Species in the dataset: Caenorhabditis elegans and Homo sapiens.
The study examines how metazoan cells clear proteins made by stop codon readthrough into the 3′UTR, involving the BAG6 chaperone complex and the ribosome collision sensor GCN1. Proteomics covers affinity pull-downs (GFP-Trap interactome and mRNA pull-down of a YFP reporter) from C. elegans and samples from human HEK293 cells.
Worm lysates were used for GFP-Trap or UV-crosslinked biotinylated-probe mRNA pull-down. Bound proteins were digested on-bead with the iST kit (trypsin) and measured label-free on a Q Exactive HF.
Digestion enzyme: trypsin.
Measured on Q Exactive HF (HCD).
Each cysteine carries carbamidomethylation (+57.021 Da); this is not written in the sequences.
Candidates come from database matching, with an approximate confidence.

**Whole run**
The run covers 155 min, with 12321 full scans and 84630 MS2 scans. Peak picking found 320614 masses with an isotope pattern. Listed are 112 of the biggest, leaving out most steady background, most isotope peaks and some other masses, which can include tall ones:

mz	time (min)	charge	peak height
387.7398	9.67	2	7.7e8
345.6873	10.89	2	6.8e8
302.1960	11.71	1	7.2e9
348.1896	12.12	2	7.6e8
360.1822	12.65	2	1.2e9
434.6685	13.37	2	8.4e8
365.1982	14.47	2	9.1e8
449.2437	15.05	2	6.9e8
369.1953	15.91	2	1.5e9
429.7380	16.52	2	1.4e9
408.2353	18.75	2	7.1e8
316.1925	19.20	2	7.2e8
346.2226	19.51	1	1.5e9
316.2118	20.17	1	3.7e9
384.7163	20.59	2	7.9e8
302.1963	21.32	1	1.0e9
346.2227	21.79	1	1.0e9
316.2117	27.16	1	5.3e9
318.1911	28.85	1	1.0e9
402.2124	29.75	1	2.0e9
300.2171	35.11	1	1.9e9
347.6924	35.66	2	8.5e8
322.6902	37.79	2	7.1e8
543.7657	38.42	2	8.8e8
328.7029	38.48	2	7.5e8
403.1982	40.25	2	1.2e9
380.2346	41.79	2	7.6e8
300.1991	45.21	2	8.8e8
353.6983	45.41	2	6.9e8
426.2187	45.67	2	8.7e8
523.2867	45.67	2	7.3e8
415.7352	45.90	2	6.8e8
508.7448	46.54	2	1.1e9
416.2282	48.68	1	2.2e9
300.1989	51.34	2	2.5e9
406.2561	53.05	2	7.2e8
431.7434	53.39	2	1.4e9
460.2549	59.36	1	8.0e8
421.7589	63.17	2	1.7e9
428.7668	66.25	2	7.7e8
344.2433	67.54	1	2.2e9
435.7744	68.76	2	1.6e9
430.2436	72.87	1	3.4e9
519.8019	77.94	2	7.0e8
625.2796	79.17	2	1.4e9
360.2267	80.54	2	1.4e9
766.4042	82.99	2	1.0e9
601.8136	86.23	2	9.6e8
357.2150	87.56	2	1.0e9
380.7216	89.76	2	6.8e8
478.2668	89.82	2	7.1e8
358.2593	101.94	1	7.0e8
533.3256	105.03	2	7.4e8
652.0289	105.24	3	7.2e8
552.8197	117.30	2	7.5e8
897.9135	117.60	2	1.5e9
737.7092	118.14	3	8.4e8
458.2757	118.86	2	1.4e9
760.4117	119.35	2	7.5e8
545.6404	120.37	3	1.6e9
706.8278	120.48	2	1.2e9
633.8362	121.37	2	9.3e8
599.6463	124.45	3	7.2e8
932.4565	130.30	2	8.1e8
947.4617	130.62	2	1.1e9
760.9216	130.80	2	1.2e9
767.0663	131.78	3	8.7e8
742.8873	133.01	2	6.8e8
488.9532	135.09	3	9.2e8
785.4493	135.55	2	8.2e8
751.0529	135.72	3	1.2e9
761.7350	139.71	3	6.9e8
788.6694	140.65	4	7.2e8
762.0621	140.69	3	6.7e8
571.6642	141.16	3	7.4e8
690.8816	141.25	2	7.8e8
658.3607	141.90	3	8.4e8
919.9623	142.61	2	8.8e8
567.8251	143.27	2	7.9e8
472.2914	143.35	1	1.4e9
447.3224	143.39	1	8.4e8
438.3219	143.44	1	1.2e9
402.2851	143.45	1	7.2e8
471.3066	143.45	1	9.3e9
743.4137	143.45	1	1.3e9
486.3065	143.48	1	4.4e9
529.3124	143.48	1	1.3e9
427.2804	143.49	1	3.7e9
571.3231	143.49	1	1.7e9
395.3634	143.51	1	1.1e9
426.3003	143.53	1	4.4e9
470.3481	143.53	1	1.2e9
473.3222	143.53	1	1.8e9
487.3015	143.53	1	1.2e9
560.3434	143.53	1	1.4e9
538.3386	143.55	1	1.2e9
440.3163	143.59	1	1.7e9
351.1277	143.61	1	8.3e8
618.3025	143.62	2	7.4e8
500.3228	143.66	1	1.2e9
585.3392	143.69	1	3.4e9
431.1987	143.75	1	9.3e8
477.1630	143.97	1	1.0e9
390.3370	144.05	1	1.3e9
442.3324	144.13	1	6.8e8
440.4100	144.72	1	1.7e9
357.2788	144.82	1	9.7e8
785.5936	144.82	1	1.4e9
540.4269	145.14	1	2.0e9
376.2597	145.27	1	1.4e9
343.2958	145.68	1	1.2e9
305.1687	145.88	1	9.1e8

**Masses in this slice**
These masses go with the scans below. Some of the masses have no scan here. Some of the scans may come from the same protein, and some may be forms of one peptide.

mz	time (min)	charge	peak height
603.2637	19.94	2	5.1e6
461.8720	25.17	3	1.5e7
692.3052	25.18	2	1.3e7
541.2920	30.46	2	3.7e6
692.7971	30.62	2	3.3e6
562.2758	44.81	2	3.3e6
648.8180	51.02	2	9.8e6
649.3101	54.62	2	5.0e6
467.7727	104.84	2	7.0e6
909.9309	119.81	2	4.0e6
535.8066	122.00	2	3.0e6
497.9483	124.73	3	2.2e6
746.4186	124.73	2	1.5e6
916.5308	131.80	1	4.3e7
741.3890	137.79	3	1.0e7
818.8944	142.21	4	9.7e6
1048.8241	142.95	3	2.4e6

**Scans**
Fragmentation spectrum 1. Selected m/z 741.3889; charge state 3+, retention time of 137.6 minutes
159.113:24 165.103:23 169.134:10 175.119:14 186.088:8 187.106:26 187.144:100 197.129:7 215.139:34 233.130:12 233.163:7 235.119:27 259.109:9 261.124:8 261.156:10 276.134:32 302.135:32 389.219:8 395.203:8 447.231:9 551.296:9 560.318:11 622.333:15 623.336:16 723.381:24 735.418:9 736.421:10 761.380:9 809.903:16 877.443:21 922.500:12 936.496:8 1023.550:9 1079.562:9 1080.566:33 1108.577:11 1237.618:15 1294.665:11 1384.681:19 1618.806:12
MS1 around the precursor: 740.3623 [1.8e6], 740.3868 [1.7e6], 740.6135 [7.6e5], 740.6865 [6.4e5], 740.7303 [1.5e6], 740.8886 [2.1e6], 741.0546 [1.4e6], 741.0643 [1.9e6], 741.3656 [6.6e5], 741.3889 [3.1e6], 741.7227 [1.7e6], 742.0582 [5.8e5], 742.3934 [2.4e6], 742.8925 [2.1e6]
ID: TIIFQPHFETANVYLNSAR selected as M+1
Conf.: 99%
Ion assignments: 175.119: y1 +R, 447.231: y4 +NSA, 560.318: y5 +L, 723.381: y6 +Y, 936.496: y8 +NV, 1108.577: y10 +TA, 1237.618: y11 +E, 1384.681: y12 +F, 761.380: y13 2+ +H, 1618.806: y14 +P, 809.903: y14 2+, 215.139: b2 +TI, 197.129: b2-H2O, 187.144: a2, 186.088: internal-AN, 235.119: internal-PH, 276.134: internal-FQ, 302.135: internal-ETA, 389.219: internal-IFQ

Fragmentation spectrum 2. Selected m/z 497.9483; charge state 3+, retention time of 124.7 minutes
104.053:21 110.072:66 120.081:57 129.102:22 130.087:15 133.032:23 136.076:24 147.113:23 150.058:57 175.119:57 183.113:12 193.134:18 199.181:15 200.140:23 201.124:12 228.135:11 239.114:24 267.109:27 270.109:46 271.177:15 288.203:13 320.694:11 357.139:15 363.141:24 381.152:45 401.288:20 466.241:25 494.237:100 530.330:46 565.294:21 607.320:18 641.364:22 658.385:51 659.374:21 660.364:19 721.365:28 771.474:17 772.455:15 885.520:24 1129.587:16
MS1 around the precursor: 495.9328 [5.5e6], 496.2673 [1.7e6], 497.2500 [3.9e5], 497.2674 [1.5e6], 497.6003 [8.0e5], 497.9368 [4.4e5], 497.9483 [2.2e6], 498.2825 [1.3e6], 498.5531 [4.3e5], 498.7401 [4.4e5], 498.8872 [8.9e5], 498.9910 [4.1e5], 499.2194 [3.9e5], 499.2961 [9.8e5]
ID: HENIINIQEIIR
Conf.: 99%
Ion assignments: 175.119: y1 +R, 288.203: y2 +I, 401.288: y3 +I, 530.330: y4 +E, 658.385: y5 +Q, 771.474: y6 +I, 885.520: y7 +N, 267.109: b2 +HE, 381.152: b3 +N, 494.237: b4 +I, 607.320: b5 +I, 721.365: b6 +N, 271.177: y2-NH3, 641.364: y5-NH3, 320.694: y5-H2O 2+, 363.141: b3-H2O, 239.114: a2, 466.241: a4, 200.140: internal-NI-CO, 228.135: internal-NI, 110.072: imm H

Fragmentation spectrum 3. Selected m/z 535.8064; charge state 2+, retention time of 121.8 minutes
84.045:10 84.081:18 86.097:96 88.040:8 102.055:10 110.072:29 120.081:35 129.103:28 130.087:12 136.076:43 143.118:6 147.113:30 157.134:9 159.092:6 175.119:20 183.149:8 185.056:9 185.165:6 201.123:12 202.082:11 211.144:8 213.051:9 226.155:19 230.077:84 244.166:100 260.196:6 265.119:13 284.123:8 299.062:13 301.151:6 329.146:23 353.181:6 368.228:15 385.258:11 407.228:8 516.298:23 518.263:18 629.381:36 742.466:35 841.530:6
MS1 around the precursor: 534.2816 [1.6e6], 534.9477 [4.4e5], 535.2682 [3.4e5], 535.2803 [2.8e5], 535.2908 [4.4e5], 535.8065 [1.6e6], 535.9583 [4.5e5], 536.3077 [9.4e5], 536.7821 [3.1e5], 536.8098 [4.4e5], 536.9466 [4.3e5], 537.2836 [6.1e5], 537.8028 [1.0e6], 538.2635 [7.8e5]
ID: DNVLIMPIR
Conf.: 99%
Ion assignments: 175.119: y1 +R, 385.258: y3 +PI, 516.298: y4 +M, 629.381: y5 +I, 742.466: y6 +L, 841.530: y7 +V, 230.077: b2 +DN, 329.146: b3 +V, 368.228: y3-NH3, 213.051: b2-NH3, 88.040: a1, 202.082: a2, 301.151: a3, 183.149: internal-PI-CO, 211.144: internal-PI, 86.097: imm L/I

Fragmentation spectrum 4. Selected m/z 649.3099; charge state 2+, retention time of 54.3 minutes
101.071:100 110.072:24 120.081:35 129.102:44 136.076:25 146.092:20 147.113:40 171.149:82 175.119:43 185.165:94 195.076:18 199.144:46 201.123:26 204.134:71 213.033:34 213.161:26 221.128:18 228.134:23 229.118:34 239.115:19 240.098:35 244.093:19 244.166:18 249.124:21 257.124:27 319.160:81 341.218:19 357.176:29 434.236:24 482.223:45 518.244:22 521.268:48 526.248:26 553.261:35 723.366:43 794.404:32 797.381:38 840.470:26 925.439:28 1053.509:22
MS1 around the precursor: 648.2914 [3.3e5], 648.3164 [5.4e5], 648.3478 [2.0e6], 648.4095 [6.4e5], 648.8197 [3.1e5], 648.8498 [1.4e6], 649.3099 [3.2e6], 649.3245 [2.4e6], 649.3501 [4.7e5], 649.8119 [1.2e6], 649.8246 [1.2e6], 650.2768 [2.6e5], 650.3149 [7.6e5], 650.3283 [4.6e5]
ID: LDQM(ox)AGLAYN(deam)GK
Conf.: 99%
Ion assignments: 147.113: y1 +K, 204.134: y2 +G, 319.160: y3 +N(deam), 482.223: y4 +Y, 553.261: y5 +A, 723.366: y7 +GL, 794.404: y8 +A, 229.118: b2 +LD, 357.176: b3 +Q, 129.102: y1-H2O, 201.123: a2, 101.071: imm Q, 136.076: imm Y

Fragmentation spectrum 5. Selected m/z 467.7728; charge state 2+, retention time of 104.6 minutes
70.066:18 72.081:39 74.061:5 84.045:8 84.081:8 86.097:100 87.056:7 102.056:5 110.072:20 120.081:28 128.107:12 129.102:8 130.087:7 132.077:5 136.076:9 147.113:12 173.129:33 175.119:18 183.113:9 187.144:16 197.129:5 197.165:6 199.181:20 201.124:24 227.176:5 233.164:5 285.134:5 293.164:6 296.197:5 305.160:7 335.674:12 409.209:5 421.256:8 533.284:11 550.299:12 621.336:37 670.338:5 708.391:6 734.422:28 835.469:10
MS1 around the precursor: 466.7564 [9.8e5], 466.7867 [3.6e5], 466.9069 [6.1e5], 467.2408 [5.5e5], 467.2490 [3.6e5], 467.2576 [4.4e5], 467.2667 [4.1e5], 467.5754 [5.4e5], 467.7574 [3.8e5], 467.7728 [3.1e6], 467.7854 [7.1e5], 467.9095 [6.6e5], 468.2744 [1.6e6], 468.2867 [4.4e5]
ID: VTIAEVFR
Conf.: 99%
Ion assignments: 175.119: y1 +R, 421.256: y3 +VF, 550.299: y4 +E, 621.336: y5 +A, 734.422: y6 +I, 835.469: y7 +T, 201.124: b2 +VT, 305.160: y2-NH3, 183.113: b2-H2O, 296.197: b3-H2O, 173.129: a2, 72.081: imm V, 74.061: imm T, 84.045: imm E-H2O, 86.097: imm L/I, 102.056: imm E, 120.081: imm F

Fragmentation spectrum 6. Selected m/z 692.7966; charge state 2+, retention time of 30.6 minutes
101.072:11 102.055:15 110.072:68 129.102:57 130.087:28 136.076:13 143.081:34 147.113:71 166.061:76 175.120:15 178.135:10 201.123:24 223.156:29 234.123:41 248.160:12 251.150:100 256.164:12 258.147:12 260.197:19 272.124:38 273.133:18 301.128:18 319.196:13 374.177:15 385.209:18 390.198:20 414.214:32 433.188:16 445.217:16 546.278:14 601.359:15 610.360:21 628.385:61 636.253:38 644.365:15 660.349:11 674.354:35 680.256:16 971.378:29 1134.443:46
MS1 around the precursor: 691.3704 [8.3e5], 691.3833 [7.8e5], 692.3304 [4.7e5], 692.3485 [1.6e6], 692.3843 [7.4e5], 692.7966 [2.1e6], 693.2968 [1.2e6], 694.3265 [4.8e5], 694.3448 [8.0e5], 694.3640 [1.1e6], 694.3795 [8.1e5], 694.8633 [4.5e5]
ID: IHYYQ(deam)CENEK
Conf.: 40%
Other candidates: IHYYQCEN(deam)EK (prob. 30%)
Localization is not certain.
Ion assignments (top candidate): 147.113: y1 +K, 390.198: y3 +NE, 971.378: y7, 1134.443: y8 +Y, 636.253: y9 2+ +H, 251.150: b2 +IH, 414.214: b3 +Y, 129.102: y1-H2O, 130.087: y1-NH3, 258.147: y2-H2O, 223.156: a2, 273.133: internal-HY-CO, 301.128: internal-HY, 102.055: imm E, 110.072: imm H, 136.076: imm Y

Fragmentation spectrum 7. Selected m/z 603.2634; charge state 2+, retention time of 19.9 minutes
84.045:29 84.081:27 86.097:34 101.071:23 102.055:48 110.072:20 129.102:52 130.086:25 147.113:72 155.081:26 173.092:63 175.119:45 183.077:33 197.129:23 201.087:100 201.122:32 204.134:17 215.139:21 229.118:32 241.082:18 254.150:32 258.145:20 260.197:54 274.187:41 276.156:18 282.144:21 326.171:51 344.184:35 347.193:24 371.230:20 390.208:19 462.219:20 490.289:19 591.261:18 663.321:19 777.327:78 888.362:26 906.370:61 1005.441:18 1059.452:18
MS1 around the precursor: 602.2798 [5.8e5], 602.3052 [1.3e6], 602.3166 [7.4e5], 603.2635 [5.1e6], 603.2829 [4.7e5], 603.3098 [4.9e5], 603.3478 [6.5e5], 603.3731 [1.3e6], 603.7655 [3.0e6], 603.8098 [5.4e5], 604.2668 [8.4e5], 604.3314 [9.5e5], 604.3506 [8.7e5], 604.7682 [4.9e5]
ID: EAVEGEEDAEK
Conf.: 99%
Ion assignments: 147.113: y1 +K, 276.156: y2 +E, 347.193: y3 +A, 462.219: y4 +D, 591.261: y5 +E, 777.327: y7 +GE, 906.370: y8 +E, 1005.441: y9 +V, 201.087: b2 +EA, 129.102: y1-H2O, 130.086: y1-NH3, 258.145: y2-H2O, 888.362: y8-H2O, 1059.452: y10-NH3, 183.077: b2-H2O, 282.144: b3-H2O, 102.055: a1, 173.092: a2, 201.122: internal-VE-CO, 229.118: internal-VE, 84.045: imm E-H2O, 84.081: imm K-NH3

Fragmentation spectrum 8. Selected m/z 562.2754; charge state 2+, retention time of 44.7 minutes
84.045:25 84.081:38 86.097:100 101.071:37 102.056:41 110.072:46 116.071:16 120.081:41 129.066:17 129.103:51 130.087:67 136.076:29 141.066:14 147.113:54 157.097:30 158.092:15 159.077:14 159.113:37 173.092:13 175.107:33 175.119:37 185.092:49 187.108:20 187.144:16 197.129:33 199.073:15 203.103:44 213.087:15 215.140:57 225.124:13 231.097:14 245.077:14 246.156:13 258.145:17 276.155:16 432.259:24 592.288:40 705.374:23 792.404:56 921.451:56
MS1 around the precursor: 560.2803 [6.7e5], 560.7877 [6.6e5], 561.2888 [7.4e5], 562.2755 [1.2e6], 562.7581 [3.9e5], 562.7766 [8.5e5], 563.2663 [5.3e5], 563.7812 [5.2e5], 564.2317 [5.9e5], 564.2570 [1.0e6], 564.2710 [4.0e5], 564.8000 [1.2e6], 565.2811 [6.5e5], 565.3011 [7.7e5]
ID: TTESLCSVAR
Conf.: 99%
Ion assignments: 175.119: y1 +R, 246.156: y2 +A, 432.259: y4 +SV, 592.288: y5 +C, 705.374: y6 +L, 792.404: y7 +S, 921.451: y8 +E, 203.103: b2 +TT, 158.092: y1-NH3, 185.092: b2-H2O, 175.107: a2, 258.145: internal-SVA, 84.045: imm E-H2O, 86.097: imm L/I, 102.056: imm E

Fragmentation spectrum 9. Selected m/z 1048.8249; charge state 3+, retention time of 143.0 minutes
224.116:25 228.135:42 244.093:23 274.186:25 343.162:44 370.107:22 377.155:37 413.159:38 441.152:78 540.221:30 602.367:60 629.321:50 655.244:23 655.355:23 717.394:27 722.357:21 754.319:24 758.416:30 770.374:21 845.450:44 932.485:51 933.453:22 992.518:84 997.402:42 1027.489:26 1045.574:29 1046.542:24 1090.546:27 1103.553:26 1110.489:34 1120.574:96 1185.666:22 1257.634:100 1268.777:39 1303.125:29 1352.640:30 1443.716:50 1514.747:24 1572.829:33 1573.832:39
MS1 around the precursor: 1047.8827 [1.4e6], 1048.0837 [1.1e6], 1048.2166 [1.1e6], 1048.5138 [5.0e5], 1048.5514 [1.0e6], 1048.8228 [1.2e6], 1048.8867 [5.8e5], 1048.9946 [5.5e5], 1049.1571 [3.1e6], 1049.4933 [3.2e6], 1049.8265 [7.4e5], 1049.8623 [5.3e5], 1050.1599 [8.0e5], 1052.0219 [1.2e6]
ID: (ac)-M(ox)NHVDVDQILEDYAWHQFQDVQSLR
Conf.: 99%
Ion assignments: 602.367: y5, 717.394: y6 +D, 845.450: y7 +Q, 992.518: y8 +F, 1120.574: y9 +Q, 1257.634: y10 +H, 629.321: y10 2+, 1443.716: y11 +W, 722.357: y11 2+, 1514.747: y12 +A, 1303.125: y21 2+, 441.152: b3 +(ac)-M(ox)NH, 540.221: b4 +V, 655.244: b5 +D, 754.319: b6 +V, 997.402: b8 +DQ, 1110.489: b9 +I, 1352.640: b11 +LE, 1103.553: y9-NH3, 377.155: b3-CH4SO, 413.159: a3, 1027.489: precursor-CH4SO 3+, 228.135: internal-VQ, 244.093: internal-DQ, 343.162: internal-VDQ

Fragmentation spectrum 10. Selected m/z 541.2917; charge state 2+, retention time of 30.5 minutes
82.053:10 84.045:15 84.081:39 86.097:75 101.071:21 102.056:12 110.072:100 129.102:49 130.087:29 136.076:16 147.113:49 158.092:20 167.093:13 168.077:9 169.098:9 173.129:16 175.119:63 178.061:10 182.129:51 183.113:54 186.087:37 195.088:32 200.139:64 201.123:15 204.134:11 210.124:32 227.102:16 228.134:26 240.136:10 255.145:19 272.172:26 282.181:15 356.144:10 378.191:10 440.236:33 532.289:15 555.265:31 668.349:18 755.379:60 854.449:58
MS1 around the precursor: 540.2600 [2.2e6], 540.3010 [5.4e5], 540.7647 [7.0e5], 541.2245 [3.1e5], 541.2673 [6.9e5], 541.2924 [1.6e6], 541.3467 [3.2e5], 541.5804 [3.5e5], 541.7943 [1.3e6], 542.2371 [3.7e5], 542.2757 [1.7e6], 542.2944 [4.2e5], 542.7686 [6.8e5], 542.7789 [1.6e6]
ID: QVVSIDQHR
Conf.: 99%
Ion assignments: 175.119: y1 +R, 440.236: y3 +QH, 555.265: y4 +D, 668.349: y5 +I, 755.379: y6 +S, 378.191: y6 2+, 854.449: y7 +V, 228.134: b2 +QV, 158.092: y1-NH3, 210.124: b2-H2O, 101.071: a1, 200.139: a2, 532.289: precursor-H2O 2+, 173.129: internal-SI-CO, 183.113: internal-SI-H2O, 201.123: internal-SI, 84.045: imm Q-NH3, 86.097: imm L/I, 110.072: imm H

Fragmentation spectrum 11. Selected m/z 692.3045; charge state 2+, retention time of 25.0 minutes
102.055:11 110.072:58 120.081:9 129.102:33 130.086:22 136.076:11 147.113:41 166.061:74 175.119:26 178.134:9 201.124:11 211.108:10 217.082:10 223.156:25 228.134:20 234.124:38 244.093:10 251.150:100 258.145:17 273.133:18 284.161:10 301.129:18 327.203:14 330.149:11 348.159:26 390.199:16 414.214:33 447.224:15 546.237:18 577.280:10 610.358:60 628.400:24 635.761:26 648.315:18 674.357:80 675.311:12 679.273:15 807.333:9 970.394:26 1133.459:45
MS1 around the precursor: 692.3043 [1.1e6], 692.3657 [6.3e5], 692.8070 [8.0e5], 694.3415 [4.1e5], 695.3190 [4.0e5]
ID: IHYYQCENEK
Conf.: 99%
Ion assignments: 147.113: y1 +K, 390.199: y3 +NE, 679.273: y5 +CE, 807.333: y6 +Q, 970.394: y7 +Y, 1133.459: y8 +Y, 635.761: y9 2+ +H, 251.150: b2 +IH, 414.214: b3 +Y, 577.280: b4 +Y, 129.102: y1-H2O, 130.086: y1-NH3, 258.145: y2-H2O, 223.156: a2, 244.093: internal-EN, 273.133: internal-HY-CO, 301.129: internal-HY, 102.055: imm E, 110.072: imm H, 136.076: imm Y

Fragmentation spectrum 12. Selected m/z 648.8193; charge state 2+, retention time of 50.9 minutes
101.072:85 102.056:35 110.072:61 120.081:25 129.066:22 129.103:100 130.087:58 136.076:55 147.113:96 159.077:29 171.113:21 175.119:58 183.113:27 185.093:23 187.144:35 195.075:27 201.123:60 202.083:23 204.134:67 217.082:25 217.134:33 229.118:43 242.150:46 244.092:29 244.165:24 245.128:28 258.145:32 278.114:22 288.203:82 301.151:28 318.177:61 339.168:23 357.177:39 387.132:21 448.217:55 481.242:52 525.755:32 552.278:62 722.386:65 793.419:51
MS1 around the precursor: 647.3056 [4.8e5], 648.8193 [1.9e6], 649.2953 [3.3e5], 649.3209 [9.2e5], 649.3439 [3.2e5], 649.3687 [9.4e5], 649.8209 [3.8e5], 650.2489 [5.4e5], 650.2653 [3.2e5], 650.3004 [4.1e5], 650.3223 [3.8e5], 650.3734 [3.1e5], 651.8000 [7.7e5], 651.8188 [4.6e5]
Relative to scan 4, this peptide measures about 0.98 Da lighter. Recurring here: that scan's b2, b3, y1 and y2. Moved by the same mass: that scan's y3 to 318.177, y4 to 481.242, y5 to 552.278, y7 to 722.386, y8 to 793.419.
ID: LDQM(ox)AGLAYNGK
Conf.: 99%
Ion assignments: 147.113: y1 +K, 204.134: y2 +G, 318.177: y3 +N, 481.242: y4 +Y, 552.278: y5 +A, 722.386: y7 +GL, 793.419: y8 +A, 229.118: b2 +LD, 357.177: b3 +Q, 129.103: y1-H2O, 130.087: y1-NH3, 301.151: y3-NH3, 339.168: b3-H2O, 201.123: a2, 129.066: internal-AG, 171.113: internal-GL, 242.150: internal-AGL, 244.092: internal-DQ, 278.114: internal-YN, 101.072: imm Q, 136.076: imm Y

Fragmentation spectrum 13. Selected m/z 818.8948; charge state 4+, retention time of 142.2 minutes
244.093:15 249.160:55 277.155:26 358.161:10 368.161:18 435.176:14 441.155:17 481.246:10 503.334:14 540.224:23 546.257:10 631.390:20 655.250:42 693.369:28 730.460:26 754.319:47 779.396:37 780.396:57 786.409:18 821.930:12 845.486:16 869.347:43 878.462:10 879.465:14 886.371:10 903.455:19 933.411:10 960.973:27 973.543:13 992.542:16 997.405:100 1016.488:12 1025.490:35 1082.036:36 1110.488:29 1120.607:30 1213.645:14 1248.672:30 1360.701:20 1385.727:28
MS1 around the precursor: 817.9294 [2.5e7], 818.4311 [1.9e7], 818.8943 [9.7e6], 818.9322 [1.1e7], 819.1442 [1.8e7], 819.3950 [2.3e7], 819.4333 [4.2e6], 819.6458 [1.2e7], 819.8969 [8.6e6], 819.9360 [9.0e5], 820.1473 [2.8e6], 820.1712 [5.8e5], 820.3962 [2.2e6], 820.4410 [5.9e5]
Against scan 9, this peptide measures about 128.10 Da heavier. Shared peaks include scan 9's b3, b4, b5, b6, b8 and b9. Moved by the same mass: scan 9's y5 to 730.460 (y6 here), y6 to 845.486 (y7 here), y7 to 973.543 (y8 here), y8 to 1120.607 (y9 here), y9 to 1248.672 (y10 here).
ID: (ac)-M(ox)NHVDVDQILEDYAWHQFQDVQSLRK
Conf.: 99%
Ion assignments: 503.334: y4, 631.390: y5 +Q, 730.460: y6 +V, 845.486: y7 +D, 973.543: y8 +Q, 1120.607: y9 +F, 1248.672: y10 +Q, 1385.727: y11 +H, 693.369: y11 2+, 786.409: y12 2+ +W, 821.930: y13 2+ +A, 903.455: y14 2+ +Y, 960.973: y15 2+ +D, 1025.490: y16 2+ +E, 1082.036: y17 2+ +L, 441.155: b3 +(ac)-M(ox)NH, 540.224: b4 +V, 655.250: b5 +D, 754.319: b6 +V, 869.347: b7 +D, 435.176: b7 2+, 997.405: b8 +Q, 1110.488: b9 +I, 1016.488: y16-H2O 2+, 933.411: b8-CH4SO, 244.093: internal-DQ, 358.161: internal-LED

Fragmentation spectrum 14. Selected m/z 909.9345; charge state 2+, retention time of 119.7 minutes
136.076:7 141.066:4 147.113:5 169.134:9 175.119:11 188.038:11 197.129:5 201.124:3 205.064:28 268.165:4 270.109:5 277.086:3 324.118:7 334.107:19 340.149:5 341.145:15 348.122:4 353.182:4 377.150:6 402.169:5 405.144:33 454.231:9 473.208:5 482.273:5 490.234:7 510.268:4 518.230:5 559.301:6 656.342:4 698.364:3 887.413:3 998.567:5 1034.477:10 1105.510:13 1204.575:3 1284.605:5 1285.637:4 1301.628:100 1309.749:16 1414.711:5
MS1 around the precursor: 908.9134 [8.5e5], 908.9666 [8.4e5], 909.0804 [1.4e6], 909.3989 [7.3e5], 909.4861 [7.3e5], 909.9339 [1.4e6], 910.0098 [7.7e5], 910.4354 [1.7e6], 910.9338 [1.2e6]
ID: GM(ox)EAIPVAGGAFSNYYR
Conf.: 99%
Ion assignments: 175.119: y1 +R, 1034.477: y9, 1105.510: y10 +A, 1301.628: y12 +PV, 1414.711: y13 +I, 205.064: b2 +GM(ox), 334.107: b3 +E, 405.144: b4 +A, 518.230: b5 +I, 1204.575: b13, 1284.605: y12-NH3, 141.066: b2-CH4SO, 270.109: b3-CH4SO, 341.145: b4-CH4SO, 454.231: b5-CH4SO, 377.150: a4, 490.234: a5, 169.134: internal-PV-CO, 197.129: internal-PV, 268.165: internal-PVA, 277.086: internal-M(ox)E, 348.122: internal-M(ox)EA, 136.076: imm Y

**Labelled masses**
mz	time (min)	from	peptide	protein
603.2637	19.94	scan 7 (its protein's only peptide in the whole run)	EAVEGEEDAEK	CTCHY-type domain-containing protein (O62214) (rests on one peptide)
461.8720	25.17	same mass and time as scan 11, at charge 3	IHYYQCENEK	C15H9.9
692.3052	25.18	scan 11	IHYYQCENEK	C15H9.9
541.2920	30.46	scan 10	QVVSIDQHR	lin-24
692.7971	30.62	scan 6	IHYYQ(deam)CENEK (only a guess)	C15H9.9, if the peptide is right
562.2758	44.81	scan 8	TTESLCSVAR	lin-24
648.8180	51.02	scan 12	LDQM(ox)AGLAYNGK	C44B7.5
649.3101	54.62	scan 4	LDQM(ox)AGLAYN(deam)GK	C44B7.5
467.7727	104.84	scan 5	VTIAEVFR	lin-24
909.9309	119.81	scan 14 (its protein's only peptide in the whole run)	GM(ox)EAIPVAGGAFSNYYR	dnj-21 (rests on one peptide)
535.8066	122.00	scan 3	DNVLIMPIR	lin-24
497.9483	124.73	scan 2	HENIINIQEIIR	mpk-1
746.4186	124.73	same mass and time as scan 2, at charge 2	HENIINIQEIIR	mpk-1
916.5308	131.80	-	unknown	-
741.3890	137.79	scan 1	TIIFQPHFETANVYLNSAR selected as M+1	C30H6.9
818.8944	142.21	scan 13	(ac)-M(ox)NHVDVDQILEDYAWHQFQDVQSLRK	lin-24
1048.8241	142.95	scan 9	(ac)-M(ox)NHVDVDQILEDYAWHQFQDVQSLR	lin-24

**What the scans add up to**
- Scans 3, 5, 8, 9, 10 and 13: 6 peptides of CABIT domain-containing protein (lin-24, Q17410). These scans cover residues 1-26, 93-102, 197-213 and 227-235 of its 271 residues.